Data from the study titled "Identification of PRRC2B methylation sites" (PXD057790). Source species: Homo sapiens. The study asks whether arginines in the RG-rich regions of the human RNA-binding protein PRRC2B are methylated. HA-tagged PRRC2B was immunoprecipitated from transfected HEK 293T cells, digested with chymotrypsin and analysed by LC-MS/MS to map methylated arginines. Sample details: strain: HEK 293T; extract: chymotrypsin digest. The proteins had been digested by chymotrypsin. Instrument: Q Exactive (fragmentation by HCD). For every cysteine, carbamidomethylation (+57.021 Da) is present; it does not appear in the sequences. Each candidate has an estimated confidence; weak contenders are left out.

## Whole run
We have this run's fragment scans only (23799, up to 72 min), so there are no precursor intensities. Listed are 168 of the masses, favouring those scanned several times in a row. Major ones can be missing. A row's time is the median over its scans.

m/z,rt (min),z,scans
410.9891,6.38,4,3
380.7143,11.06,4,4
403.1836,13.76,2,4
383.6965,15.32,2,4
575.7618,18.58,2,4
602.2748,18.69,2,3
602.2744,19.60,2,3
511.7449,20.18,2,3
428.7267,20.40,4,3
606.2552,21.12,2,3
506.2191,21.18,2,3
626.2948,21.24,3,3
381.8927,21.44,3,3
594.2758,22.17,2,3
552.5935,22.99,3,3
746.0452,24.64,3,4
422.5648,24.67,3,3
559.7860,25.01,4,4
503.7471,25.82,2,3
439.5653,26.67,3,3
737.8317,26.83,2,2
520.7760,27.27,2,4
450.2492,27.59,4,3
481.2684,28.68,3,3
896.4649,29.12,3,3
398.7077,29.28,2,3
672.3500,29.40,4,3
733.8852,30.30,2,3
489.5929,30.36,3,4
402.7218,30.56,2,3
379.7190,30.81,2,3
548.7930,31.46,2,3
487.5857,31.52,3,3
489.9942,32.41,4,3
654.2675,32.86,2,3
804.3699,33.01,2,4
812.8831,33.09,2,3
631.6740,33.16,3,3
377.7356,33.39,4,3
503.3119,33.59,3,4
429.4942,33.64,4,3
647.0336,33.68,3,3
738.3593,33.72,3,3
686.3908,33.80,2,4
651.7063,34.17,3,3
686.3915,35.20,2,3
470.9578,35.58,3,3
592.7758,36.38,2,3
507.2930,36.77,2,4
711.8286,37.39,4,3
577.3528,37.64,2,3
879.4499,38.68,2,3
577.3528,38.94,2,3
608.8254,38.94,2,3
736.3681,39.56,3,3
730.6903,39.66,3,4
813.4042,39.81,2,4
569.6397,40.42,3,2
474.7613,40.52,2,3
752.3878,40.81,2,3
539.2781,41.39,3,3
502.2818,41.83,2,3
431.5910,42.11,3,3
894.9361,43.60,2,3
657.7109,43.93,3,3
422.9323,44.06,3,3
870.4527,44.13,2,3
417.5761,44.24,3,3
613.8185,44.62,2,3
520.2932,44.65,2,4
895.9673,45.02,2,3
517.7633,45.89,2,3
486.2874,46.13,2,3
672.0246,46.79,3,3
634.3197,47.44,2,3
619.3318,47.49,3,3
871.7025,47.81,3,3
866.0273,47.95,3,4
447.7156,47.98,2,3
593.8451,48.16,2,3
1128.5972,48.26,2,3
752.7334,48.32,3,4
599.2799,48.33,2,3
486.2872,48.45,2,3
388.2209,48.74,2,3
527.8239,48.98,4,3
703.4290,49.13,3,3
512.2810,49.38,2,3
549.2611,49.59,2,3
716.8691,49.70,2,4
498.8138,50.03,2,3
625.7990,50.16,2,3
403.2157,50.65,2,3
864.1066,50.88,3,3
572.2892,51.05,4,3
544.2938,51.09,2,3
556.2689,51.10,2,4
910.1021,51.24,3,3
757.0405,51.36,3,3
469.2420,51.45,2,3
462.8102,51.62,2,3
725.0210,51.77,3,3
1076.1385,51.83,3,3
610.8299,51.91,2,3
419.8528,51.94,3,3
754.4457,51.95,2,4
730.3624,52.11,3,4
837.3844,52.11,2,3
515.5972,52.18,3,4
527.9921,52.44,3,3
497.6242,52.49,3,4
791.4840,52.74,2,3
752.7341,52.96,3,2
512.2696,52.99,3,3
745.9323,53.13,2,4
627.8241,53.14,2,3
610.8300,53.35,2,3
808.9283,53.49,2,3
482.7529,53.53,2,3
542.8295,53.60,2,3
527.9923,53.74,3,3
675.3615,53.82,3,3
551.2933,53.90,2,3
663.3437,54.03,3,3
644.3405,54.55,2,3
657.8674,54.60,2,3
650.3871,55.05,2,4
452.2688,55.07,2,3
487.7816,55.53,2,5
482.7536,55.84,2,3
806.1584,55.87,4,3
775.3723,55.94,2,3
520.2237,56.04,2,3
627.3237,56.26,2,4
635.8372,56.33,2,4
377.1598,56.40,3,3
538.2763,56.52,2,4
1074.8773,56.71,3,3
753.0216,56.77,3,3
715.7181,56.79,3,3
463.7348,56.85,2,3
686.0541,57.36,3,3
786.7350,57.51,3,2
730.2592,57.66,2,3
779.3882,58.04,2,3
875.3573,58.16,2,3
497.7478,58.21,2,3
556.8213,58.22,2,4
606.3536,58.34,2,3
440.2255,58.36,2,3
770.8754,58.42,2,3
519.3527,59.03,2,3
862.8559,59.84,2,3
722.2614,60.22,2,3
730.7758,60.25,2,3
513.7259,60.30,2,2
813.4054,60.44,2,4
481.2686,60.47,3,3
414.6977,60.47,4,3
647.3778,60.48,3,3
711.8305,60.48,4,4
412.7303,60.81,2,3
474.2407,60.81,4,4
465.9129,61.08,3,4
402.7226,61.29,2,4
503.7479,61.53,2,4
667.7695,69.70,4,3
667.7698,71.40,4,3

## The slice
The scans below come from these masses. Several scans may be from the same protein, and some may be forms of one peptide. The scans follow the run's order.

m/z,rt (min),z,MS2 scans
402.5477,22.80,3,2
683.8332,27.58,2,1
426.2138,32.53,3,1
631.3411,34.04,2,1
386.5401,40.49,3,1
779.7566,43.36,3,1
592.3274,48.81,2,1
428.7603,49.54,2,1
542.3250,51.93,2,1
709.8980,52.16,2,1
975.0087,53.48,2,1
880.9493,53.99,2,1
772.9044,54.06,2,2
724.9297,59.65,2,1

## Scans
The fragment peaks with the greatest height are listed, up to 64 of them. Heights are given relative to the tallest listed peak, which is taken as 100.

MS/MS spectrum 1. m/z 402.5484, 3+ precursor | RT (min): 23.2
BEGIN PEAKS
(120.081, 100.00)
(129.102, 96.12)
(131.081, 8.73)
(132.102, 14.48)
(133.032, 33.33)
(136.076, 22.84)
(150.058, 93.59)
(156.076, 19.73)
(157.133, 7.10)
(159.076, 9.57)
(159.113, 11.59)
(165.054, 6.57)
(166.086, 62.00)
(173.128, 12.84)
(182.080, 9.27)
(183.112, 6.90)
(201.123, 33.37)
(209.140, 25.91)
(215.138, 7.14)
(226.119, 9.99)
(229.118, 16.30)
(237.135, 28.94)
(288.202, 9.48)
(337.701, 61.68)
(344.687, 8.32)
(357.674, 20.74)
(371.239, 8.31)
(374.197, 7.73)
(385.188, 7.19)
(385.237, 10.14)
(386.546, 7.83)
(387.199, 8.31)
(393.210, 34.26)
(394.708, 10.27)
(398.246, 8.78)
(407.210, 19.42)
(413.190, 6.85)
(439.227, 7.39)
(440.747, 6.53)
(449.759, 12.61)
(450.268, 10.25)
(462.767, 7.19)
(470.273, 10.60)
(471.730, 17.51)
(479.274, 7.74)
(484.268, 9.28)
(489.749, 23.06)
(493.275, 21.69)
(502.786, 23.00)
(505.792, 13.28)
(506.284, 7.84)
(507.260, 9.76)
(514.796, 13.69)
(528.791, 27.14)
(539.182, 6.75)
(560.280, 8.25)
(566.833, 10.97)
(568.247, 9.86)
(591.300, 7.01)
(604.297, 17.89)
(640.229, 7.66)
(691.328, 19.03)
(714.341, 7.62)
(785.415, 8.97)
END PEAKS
Identified fragments: {"150.058": "y1 +M", "385.237": "b7^2+", "449.759": "b8^2+ +E", "493.275": "b9^2+ +S", "528.791": "b10^2+ +A", "484.268": "b9-H2O^2+"}
Peptide call: GRKKDALESAM, high, 85%

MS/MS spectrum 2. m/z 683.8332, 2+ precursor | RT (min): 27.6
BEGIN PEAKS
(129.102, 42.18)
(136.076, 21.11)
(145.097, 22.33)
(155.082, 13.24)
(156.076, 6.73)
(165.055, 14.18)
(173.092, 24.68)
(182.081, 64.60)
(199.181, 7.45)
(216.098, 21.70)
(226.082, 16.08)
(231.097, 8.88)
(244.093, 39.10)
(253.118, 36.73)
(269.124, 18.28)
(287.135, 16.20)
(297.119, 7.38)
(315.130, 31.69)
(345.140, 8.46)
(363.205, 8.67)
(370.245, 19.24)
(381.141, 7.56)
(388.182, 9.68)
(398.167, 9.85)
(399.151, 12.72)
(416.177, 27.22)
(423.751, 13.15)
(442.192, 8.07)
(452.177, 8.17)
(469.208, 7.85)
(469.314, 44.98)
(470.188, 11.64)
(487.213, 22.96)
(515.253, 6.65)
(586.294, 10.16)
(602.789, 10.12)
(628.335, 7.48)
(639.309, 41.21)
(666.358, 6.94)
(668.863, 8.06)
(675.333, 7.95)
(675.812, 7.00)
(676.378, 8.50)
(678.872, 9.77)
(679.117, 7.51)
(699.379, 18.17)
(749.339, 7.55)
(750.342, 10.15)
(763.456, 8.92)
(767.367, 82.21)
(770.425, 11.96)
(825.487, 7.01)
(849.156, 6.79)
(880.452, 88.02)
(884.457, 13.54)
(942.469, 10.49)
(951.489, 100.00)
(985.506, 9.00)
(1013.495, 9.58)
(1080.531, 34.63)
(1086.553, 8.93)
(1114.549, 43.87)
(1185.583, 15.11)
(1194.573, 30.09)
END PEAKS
Identified fragments: {"182.081": "y1 +Y", "253.118": "y2 +A", "639.309": "y5 +RTE", "767.367": "y6 +Q", "880.452": "y7 +I", "951.489": "y8 +A", "1080.531": "y9 +E", "1194.573": "y10 +N", "173.092": "b2 +AT", "287.135": "b3 +N", "416.177": "b4 +E", "487.213": "b5 +A", "884.457": "b8 +IQR", "985.506": "b9 +T", "1114.549": "b10 +E", "1185.583": "b11 +A", "750.342": "y6-NH3", "155.082": "b2-H2O", "269.124": "b3-H2O", "398.167": "b4-H2O", "399.151": "b4-NH3", "469.208": "b5-H2O", "470.188": "b5-NH3", "145.097": "a2", "388.182": "a4", "1086.553": "a10", "216.098": "internal TN", "226.082": "internal NE-H2O", "231.097": "internal TE", "244.093": "internal NE", "297.119": "internal NEA-H2O", "315.130": "internal NEA", "345.140": "internal TNE", "515.253": "internal QRTE", "136.076": "imm Y"}
Peptide call: ATNEAIQRTEAY, very high, 99%

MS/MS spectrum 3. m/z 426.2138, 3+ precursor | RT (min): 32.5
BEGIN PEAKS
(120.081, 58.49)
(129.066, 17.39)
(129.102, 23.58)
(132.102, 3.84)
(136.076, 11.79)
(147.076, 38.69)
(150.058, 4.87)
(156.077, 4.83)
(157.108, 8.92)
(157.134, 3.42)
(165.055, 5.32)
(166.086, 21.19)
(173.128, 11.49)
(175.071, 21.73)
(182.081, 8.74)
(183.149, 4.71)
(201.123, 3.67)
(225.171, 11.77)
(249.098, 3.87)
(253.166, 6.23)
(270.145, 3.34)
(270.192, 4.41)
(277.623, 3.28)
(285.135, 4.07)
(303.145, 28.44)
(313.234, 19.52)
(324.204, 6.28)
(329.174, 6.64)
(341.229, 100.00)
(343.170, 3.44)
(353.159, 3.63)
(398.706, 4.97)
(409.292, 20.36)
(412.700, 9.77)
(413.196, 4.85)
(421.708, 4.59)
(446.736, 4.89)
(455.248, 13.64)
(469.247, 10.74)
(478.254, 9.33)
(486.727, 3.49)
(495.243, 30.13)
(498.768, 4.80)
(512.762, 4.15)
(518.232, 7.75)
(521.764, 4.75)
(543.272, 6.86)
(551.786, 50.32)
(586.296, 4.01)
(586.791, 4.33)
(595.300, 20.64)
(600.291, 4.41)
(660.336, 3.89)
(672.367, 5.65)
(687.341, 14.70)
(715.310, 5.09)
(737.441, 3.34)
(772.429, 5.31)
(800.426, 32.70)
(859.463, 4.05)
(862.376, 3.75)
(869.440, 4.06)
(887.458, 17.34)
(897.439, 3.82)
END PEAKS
Identified fragments: {"166.086": "y1 +F", "303.145": "y2 +H", "518.232": "y4 +SQ", "495.243": "y8^2+", "551.786": "y9^2+ +L", "595.300": "y10^2+ +S", "175.071": "b2 +SS", "660.336": "b6", "285.135": "y2-H2O", "413.196": "y3-H2O", "486.727": "y8-NH3^2+", "543.272": "y9-NH3^2+", "586.296": "y10-H2O^2+", "586.791": "y10-NH3^2+", "270.145": "b3-H2O", "147.076": "a2", "353.159": "internal SQH", "120.081": "imm F"}
Peptide call: SSLSREVSQHF, very high, 99%

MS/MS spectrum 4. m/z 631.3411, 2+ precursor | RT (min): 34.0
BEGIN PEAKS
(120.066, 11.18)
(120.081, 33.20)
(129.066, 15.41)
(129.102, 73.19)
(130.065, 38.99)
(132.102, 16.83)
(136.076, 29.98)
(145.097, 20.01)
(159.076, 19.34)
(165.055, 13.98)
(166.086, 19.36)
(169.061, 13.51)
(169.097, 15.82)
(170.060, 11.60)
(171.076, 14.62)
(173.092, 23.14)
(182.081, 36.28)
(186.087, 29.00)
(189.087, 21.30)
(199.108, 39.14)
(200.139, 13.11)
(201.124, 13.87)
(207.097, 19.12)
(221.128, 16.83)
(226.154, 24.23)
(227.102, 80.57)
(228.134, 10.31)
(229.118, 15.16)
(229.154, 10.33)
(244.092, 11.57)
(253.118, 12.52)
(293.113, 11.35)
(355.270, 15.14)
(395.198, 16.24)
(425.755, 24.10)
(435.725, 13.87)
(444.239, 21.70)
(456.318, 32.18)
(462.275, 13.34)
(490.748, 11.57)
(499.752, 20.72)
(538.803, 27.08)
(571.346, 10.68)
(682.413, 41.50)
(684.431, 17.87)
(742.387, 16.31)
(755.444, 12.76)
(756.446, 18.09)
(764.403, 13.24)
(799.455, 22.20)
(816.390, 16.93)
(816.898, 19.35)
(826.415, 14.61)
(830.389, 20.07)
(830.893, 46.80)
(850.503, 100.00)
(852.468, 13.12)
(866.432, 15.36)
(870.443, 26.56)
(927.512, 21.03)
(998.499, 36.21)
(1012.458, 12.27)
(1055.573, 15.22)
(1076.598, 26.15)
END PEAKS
Identified fragments: {"132.102": "y1 +L", "456.318": "y4 +PKV", "682.413": "y6 +PE", "850.503": "y8 +PA", "425.755": "y8^2+", "1076.598": "y10 +PE", "538.803": "y10^2+", "186.087": "b2 +AN", "169.061": "b2-NH3"}
Peptide call: ANPEPAPEPKVL, high, 85%

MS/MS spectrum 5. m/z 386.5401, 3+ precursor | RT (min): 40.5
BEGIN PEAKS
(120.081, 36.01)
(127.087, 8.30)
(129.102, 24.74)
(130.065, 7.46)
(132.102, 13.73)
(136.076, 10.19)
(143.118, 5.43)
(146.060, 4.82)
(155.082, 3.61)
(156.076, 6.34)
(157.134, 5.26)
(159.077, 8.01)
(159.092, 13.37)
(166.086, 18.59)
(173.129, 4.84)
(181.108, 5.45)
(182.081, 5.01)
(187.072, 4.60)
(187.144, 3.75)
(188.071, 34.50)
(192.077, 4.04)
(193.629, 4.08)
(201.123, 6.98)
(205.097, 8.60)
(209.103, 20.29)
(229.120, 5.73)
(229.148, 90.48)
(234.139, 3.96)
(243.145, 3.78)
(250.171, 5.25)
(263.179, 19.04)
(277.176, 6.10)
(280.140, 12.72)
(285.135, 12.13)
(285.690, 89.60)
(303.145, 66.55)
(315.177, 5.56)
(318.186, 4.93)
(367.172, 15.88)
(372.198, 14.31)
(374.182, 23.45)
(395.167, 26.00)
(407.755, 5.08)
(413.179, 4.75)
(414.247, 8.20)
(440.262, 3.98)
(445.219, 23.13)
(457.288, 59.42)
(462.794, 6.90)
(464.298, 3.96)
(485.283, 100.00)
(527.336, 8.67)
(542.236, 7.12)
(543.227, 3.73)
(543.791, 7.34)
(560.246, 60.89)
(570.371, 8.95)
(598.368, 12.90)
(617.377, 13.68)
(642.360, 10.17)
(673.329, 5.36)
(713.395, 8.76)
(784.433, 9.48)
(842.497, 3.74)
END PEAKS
Identified fragments: {"166.086": "y1 +F", "303.145": "y2 +H", "374.182": "y3 +A", "445.219": "y4 +A", "560.246": "y5 +D", "673.329": "y6 +L", "543.791": "y10^2+", "159.077": "b2 +AS", "315.177": "b3 +R", "372.198": "b4 +G", "485.283": "b5 +L", "243.145": "b5^2+", "598.368": "b6 +L", "713.395": "b7 +D", "784.433": "b8 +A", "285.135": "y2-H2O", "542.236": "y5-H2O", "234.139": "b5-H2O^2+", "457.288": "a5", "570.371": "a6", "280.140": "internal AAH", "395.167": "internal DAAH", "414.247": "internal SRGL", "120.081": "imm F"}
Peptide call: ASRGLLDAAHF, very high, 99%

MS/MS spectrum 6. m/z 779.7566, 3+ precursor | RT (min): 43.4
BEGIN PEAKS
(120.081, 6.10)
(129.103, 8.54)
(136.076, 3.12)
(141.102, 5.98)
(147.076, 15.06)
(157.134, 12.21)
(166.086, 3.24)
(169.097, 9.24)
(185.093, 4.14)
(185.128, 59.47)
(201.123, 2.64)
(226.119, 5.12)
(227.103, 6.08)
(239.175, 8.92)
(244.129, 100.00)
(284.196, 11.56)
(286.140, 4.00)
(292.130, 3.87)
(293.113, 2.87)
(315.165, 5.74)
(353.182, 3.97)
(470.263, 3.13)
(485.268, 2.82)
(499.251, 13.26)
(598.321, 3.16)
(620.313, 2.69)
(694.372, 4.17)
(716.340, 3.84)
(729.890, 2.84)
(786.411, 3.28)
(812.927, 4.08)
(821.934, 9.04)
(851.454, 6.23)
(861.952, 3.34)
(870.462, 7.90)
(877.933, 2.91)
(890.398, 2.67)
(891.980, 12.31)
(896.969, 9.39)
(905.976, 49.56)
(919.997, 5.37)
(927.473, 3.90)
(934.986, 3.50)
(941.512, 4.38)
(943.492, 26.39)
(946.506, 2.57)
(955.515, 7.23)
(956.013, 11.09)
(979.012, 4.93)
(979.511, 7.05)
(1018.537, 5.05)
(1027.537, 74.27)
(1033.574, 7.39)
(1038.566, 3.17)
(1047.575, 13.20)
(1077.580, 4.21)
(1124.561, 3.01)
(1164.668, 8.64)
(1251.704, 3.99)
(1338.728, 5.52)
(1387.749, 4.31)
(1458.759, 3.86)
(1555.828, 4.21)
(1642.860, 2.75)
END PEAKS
Identified fragments: {"147.076": "y1 +Q", "244.129": "y2 +P", "315.165": "y3 +A", "499.251": "y5 +PS", "1164.668": "y11", "1251.704": "y12 +S", "1338.728": "y13 +S", "851.454": "y16^2+ +PEH", "943.492": "y18^2+ +PS", "979.012": "y19^2+ +A", "1027.537": "y20^2+ +P", "185.128": "b2 +LA", "284.196": "b3 +V", "1047.575": "b21^2+", "226.119": "y2-H2O", "227.103": "y2-NH3", "1458.759": "y14-NH3", "729.890": "y14-NH3^2+", "934.986": "y18-NH3^2+", "1018.537": "y20-H2O^2+", "1038.566": "b21-H2O^2+", "157.134": "a2", "141.102": "internal PA-CO", "169.097": "internal PA", "185.093": "internal PS", "353.182": "internal PAPS", "979.511": "y19^2+ 13C"}
Peptide call: LAVPAPSPEHSSPSVRLLPSAPQ, very high, 99%

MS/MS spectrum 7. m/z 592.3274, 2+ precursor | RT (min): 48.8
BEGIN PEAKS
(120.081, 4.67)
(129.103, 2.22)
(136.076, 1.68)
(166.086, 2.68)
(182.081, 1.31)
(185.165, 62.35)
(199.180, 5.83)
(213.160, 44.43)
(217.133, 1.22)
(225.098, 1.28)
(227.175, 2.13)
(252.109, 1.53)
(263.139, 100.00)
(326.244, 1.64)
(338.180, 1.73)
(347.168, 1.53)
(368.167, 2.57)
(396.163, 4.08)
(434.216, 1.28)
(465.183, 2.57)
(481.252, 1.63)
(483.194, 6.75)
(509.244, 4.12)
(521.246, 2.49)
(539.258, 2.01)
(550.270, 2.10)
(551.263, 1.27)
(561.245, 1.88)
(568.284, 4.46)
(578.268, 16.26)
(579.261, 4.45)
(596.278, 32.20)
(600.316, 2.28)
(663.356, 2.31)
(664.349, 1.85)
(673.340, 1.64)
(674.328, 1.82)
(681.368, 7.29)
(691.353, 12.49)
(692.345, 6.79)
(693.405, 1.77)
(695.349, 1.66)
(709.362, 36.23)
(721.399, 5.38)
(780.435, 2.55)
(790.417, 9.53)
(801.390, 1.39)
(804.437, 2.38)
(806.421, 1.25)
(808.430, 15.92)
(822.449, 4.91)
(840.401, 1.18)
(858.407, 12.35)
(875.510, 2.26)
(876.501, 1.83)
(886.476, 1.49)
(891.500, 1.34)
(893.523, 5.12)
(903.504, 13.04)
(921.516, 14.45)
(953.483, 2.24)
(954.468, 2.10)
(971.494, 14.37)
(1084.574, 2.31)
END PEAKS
Identified fragments: {"166.086": "y1 +F", "263.139": "y2 +P", "600.316": "y5 +HSL", "801.390": "y7 +SN", "858.407": "y8 +G", "971.494": "y9 +I", "1084.574": "y10 +L", "213.160": "b2 +VL", "326.244": "b3 +I", "721.399": "b7", "808.430": "b8 +S", "921.516": "b9 +L", "840.401": "y8-H2O", "953.483": "y9-H2O", "954.468": "y9-NH3", "790.417": "b8-H2O", "903.504": "b9-H2O", "185.165": "a2", "693.405": "a7", "780.435": "a8", "893.523": "a9", "199.180": "internal LI-CO", "225.098": "internal HS", "227.175": "internal LI", "252.109": "internal NH", "338.180": "internal HSL", "396.163": "internal GSNH", "120.081": "imm F"}
Peptide call: VLIGSNHSLPF, very high, 99%

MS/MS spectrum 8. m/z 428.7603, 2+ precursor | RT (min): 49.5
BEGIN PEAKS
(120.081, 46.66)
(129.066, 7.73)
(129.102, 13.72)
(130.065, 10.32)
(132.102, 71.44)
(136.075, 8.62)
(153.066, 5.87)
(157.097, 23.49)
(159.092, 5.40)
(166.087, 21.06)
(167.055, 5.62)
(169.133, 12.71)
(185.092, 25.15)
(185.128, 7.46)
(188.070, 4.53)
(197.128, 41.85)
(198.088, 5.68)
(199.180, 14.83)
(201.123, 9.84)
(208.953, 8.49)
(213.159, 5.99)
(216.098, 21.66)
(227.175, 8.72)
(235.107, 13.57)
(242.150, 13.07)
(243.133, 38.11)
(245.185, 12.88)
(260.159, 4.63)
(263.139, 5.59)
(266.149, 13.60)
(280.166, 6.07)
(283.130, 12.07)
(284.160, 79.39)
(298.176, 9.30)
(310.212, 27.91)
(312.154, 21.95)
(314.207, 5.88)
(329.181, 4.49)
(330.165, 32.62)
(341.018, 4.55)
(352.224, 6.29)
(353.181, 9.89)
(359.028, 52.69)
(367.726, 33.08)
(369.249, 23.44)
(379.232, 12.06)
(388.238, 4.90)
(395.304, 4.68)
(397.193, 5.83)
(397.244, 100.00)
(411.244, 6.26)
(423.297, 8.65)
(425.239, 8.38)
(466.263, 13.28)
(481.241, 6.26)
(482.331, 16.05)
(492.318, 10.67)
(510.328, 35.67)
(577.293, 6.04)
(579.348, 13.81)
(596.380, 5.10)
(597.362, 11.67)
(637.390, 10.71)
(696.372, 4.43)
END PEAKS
Identified fragments: {"132.102": "y1 +L", "260.159": "y2 +Q", "185.092": "b2 +SP", "284.160": "b3 +V", "397.244": "b4 +L", "510.328": "b5 +I", "597.362": "b6 +S", "242.150": "y2-H2O", "243.133": "y2-NH3", "329.181": "y3-H2O", "330.165": "y3-NH3", "266.149": "b3-H2O", "379.232": "b4-H2O", "492.318": "b5-H2O", "579.348": "b6-H2O", "157.097": "a2", "369.249": "a4", "482.331": "a5", "169.133": "internal PV-CO", "197.128": "internal PV", "198.088": "internal SQ-H2O", "199.180": "internal LI-CO", "201.123": "internal IS", "213.159": "internal VL", "216.098": "internal SQ", "227.175": "internal LI", "310.212": "internal PVL", "314.207": "internal LIS", "423.297": "internal PVLI"}
Peptide call: SPVLISQL, high, 95%

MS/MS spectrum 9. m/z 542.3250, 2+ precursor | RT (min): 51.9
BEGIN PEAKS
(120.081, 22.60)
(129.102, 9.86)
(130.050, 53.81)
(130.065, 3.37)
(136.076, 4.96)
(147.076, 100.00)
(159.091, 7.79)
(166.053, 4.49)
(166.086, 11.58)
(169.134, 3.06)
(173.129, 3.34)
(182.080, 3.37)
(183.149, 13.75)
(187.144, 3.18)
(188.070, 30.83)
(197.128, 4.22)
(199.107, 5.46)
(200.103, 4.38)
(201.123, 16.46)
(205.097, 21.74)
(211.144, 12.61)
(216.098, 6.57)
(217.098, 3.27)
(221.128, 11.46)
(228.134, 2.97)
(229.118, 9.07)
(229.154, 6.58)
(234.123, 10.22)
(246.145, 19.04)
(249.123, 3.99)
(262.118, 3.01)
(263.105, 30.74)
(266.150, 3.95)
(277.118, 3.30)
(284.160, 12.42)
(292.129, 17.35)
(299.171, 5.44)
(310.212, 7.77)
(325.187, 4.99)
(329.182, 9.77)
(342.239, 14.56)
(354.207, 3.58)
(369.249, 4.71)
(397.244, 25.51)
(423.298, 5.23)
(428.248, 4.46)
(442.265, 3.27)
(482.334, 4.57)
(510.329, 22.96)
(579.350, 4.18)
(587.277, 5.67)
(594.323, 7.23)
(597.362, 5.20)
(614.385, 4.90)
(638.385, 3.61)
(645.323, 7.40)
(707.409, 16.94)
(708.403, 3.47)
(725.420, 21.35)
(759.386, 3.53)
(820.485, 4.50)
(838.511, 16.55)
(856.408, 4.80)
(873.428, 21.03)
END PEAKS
Against scan 8, this peptide measures about 227.13 Da heavier. Shared peaks include scan 8's b3, b4, b5 and b6.
Identified fragments: {"147.076": "y1 +Q", "246.145": "y2 +V", "284.160": "b3 +SPV", "397.244": "b4 +L", "510.329": "b5 +I", "597.362": "b6 +S", "725.420": "b7 +Q", "838.511": "b8 +L", "130.050": "y1-NH3", "228.134": "y2-H2O", "229.118": "y2-NH3", "266.150": "b3-H2O", "579.350": "b6-H2O", "707.409": "b7-H2O", "820.485": "b8-H2O", "369.249": "a4", "482.334": "a5", "169.134": "internal PV-CO", "173.129": "internal IS-CO", "197.128": "internal PV", "201.123": "internal IS", "216.098": "internal SQ", "310.212": "internal PVL", "329.182": "internal ISQ", "423.298": "internal PVLI", "428.248": "internal SQLV", "442.265": "internal LISQ", "638.385": "internal PVLISQ"}
Peptide call: SPVLISQLVQ, very high, 99%

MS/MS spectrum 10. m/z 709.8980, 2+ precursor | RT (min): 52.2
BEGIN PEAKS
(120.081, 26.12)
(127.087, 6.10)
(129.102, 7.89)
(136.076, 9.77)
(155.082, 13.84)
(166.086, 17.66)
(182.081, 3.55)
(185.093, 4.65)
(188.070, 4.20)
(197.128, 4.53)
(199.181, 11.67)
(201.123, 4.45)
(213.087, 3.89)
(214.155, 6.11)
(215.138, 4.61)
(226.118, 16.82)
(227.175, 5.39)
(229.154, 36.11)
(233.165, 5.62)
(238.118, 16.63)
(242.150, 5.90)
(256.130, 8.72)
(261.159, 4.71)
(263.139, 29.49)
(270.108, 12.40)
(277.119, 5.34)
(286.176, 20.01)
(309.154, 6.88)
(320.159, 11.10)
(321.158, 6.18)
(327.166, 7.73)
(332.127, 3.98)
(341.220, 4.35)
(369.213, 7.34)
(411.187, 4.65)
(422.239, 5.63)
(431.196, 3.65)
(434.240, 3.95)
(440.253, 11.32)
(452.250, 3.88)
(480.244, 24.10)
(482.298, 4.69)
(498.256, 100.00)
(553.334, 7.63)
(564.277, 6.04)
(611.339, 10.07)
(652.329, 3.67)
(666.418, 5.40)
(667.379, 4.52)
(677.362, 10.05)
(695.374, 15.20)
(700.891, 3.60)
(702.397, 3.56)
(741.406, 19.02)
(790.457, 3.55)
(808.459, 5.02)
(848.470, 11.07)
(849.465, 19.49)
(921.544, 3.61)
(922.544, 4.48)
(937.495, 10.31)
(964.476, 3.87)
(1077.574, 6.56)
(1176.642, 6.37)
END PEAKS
Identified fragments: {"229.154": "y2 +PL", "286.176": "y3 +G", "498.256": "y5 +PD", "611.339": "y6 +L", "937.495": "y9 +PQT", "227.175": "b2 +LL", "482.298": "b5 +PSA", "808.459": "b8 +PQT", "921.544": "b9 +L", "480.244": "y5-H2O", "199.181": "a2", "700.891": "parent-H2O^2+", "238.118": "internal PSA-H2O", "256.130": "internal PSA", "270.108": "internal PDG", "309.154": "internal PQT-H2O", "327.166": "internal PQT", "369.213": "internal LPSA", "440.253": "internal PQTL", "652.329": "internal PQTLPD"}
Peptide call: LLPSAPQTLPDGPL, high, 90%

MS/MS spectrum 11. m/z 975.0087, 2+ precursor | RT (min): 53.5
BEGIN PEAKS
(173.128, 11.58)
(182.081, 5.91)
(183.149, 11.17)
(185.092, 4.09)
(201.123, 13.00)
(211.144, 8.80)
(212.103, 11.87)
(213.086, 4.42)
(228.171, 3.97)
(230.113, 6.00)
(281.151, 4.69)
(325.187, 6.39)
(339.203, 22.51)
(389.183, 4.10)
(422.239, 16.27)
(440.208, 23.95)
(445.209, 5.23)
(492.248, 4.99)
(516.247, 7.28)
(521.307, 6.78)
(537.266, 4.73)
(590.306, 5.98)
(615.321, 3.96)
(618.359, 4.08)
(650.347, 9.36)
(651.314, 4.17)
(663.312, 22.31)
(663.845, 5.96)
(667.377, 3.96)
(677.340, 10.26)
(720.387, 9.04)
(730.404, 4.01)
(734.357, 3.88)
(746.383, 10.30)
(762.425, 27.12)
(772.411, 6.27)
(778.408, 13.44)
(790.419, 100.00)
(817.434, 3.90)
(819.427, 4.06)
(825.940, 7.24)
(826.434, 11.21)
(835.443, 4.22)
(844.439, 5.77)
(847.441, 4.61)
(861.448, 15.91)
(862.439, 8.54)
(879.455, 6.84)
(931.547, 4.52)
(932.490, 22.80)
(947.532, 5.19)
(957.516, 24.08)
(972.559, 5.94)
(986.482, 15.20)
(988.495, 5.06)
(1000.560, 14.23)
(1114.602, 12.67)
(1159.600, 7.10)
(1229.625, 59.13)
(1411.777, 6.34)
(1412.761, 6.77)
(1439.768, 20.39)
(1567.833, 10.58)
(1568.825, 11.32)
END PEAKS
Identified fragments: {"182.081": "y1 +Y", "281.151": "y2 +V", "720.387": "y6", "1159.600": "y10", "590.306": "b5", "677.340": "b6 +S", "790.419": "b7 +L", "1000.560": "b9 +PI", "1114.602": "b10 +N", "1229.625": "b11 +D", "615.321": "b11^2+", "663.845": "b12^2+ +P", "1439.768": "b13 +L", "1567.833": "b14 +Q", "492.248": "y4-H2O", "772.411": "b7-H2O", "825.940": "b15-H2O^2+", "826.434": "b15-NH3^2+", "762.425": "a7", "972.559": "a9", "1411.777": "a13", "173.128": "internal SL-CO", "183.149": "internal LP-CO", "185.092": "internal DP-CO", "201.123": "internal SL", "211.144": "internal LP", "212.103": "internal QT-H2O", "213.086": "internal DP", "230.113": "internal QT", "325.187": "internal PIN", "339.203": "internal PLQ", "537.266": "internal PINDP", "1568.825": "b14 13C"}
Peptide call: TRFANSLPINDPLQTVY, very high, 99%

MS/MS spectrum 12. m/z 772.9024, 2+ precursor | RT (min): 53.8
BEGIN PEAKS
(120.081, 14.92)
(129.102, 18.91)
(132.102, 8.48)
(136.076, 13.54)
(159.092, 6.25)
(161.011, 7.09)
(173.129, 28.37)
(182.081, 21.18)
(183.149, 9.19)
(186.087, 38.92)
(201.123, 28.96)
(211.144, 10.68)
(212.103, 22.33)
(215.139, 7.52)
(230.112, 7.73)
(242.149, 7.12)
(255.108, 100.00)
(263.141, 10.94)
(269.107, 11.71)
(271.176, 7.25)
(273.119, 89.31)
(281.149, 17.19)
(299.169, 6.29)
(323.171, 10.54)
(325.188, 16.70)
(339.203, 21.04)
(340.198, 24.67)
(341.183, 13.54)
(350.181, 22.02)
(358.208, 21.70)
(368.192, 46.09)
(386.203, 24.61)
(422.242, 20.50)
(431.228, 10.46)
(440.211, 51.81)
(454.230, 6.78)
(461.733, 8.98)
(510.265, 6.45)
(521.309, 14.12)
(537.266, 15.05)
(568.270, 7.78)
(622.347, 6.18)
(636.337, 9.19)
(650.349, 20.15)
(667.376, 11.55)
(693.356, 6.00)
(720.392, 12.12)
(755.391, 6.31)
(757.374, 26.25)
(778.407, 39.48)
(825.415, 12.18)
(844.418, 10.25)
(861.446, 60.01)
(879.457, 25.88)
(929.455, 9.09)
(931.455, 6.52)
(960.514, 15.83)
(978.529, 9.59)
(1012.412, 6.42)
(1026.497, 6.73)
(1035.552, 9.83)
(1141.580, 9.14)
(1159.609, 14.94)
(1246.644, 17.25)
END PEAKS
Against scan 11, this peptide measures about 404.21 Da lighter. The peaks in common include scan 11's y1, y2, y6 and y10. Moved by the same mass: that scan's b5 to 186.087 (b2 here), b6 to 273.119 (b3 here), b7 to 386.203 (b4 here), b11 to 825.415 (b8 here), b13 to 1035.552 (b10 here).
Identified fragments: {"182.081": "y1 +Y", "281.149": "y2 +V", "720.392": "y6", "1159.609": "y10", "186.087": "b2 +AN", "273.119": "b3 +S", "386.203": "b4 +L", "825.415": "b8", "1035.552": "b10 +PL", "263.141": "y2-H2O", "931.455": "y8-H2O", "1141.580": "y10-H2O", "255.108": "b3-H2O", "368.192": "b4-H2O", "693.356": "b7-NH3", "1246.644": "b12-H2O", "358.208": "a4", "325.188": "internal PIN", "339.203": "internal PLQ", "440.211": "internal PIND", "454.230": "internal DPLQ", "537.266": "internal PINDP", "650.349": "internal PINDPL", "136.076": "imm Y"}
Peptide call: ANSLPINDPLQTVY, very high, 99%

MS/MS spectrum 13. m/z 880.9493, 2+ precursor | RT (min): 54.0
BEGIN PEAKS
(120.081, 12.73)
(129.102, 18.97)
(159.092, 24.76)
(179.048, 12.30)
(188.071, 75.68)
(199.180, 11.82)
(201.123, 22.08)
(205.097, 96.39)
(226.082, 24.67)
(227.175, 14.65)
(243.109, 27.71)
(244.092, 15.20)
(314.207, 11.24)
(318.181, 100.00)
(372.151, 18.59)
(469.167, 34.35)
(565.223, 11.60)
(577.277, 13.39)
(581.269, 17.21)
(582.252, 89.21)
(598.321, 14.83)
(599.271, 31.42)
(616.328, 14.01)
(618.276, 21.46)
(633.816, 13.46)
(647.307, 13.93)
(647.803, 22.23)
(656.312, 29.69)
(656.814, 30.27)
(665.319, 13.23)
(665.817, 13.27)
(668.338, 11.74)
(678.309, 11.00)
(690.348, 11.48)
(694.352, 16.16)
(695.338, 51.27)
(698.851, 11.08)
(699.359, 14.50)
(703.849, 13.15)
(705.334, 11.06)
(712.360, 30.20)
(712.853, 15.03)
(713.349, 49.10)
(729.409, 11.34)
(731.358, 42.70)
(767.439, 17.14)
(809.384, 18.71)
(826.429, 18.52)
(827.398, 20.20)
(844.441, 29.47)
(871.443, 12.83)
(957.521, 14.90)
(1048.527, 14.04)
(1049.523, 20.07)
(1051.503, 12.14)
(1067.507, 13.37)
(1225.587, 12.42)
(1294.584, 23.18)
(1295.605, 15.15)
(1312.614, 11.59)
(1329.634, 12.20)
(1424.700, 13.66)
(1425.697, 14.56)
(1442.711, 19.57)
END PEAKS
Identified fragments: {"205.097": "y1 +W", "318.181": "y2 +L", "1048.527": "y9", "243.109": "b2 +QN", "372.151": "b3 +E", "599.271": "b5 +NL", "712.360": "b6 +I", "827.398": "b7 +D", "1329.634": "b12", "665.319": "b12^2+", "1442.711": "b13 +L", "226.082": "b2-NH3", "469.167": "b4-NH3", "581.269": "b5-H2O", "582.252": "b5-NH3", "694.352": "b6-H2O", "695.338": "b6-NH3", "809.384": "b7-H2O", "1067.507": "b9-NH3", "577.277": "b10-H2O^2+", "1312.614": "b12-NH3", "656.312": "b12-H2O^2+", "1424.700": "b13-H2O", "1425.697": "b13-NH3", "712.853": "b13-H2O^2+", "713.349": "b13-NH3^2+", "871.443": "parent-H2O^2+", "199.180": "internal LI-CO", "201.123": "internal SL", "227.175": "internal LI", "244.092": "internal NE", "314.207": "internal SLL", "159.092": "imm W", "656.814": "b12-H2O^2+ 13C", "665.817": "b12^2+ 13C", "1049.523": "y9 13C"}
Peptide call: QNENLIDKESASLLW picked at isotope +1, very high, 99%

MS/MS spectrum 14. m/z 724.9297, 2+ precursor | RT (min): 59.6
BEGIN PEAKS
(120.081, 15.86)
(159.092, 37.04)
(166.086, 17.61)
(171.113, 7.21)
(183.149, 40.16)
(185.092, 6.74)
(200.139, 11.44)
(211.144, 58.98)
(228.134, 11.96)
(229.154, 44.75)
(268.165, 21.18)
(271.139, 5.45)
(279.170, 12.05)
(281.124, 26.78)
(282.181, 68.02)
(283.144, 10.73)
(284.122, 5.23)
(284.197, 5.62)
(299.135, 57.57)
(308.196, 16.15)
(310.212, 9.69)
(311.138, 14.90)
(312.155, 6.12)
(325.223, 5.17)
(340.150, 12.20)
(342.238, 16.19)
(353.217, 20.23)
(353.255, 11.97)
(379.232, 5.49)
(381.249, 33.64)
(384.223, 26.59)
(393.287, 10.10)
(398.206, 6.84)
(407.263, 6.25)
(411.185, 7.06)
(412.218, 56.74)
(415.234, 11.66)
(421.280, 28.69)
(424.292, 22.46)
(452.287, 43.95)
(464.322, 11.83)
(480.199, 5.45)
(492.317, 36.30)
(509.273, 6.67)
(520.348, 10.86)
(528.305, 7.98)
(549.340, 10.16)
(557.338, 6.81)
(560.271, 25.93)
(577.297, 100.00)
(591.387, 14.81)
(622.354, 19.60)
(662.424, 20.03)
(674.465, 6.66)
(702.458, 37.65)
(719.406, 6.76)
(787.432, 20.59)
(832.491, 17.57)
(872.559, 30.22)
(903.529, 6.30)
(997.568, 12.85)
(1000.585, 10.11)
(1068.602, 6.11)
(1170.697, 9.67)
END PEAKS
Identified fragments: {"166.086": "y1 +F", "279.170": "y2 +L", "577.297": "y5 +PSN", "787.432": "y7 +PI", "997.568": "y9 +PL", "1068.602": "y10 +A", "171.113": "b2 +VA", "268.165": "b3 +P", "381.249": "b4 +L", "452.287": "b5 +A", "549.340": "b6 +P", "662.424": "b7 +L", "872.559": "b9 +PI", "1170.697": "b12 +PSN", "560.271": "y5-NH3", "353.255": "a4", "424.292": "a5", "281.124": "internal PSN-H2O", "282.181": "internal APL", "299.135": "internal PSN", "308.196": "internal PLP", "353.217": "internal APLA", "379.232": "internal PLAP", "412.218": "internal IPSN", "421.280": "internal PLPI", "492.317": "internal PLAPL", "509.273": "internal PIPSN", "622.354": "internal PIPSNL", "120.081": "imm F"}
Peptide call: VAPLAPLPIPSNLF, very high, 99%

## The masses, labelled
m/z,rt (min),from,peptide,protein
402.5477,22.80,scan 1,GRKKDALESAM,SEC16A
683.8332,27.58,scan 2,ATNEAIQRTEAY,SEC16A
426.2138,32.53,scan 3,SSLSREVSQHF,SEC16A
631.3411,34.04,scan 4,ANPEPAPEPKVL,SEC16A
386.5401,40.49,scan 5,ASRGLLDAAHF,SEC16A
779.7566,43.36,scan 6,LAVPAPSPEHSSPSVRLLPSAPQ,SEC16A
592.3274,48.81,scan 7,VLIGSNHSLPF,SEC16A
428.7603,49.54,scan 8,SPVLISQL,SEC16A
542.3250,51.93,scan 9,SPVLISQLVQ,SEC16A
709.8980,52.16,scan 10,LLPSAPQTLPDGPL,SEC16A
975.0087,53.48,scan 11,TRFANSLPINDPLQTVY,SEC16A
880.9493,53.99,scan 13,QNENLIDKESASLLW picked at isotope +1,SEC16A
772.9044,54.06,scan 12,ANSLPINDPLQTVY,SEC16A
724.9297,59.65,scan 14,VAPLAPLPIPSNLF,SEC16A

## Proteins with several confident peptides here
- Scans 1, 2, 3, 4, 5, 6, 7, 8, 9, 10, 11, 12, 13 and 14: 14 peptides of Protein transport protein Sec16A (SEC16A, O15027). These scans cover residues 1524-1538, 1628-1638, 1663-1679, 1731-1741, 1761-1771, 1775-1786, 1841-1850, 1933-1962, 2215-2228, 2255-2266 and 2297-2307 of its 2357 residues.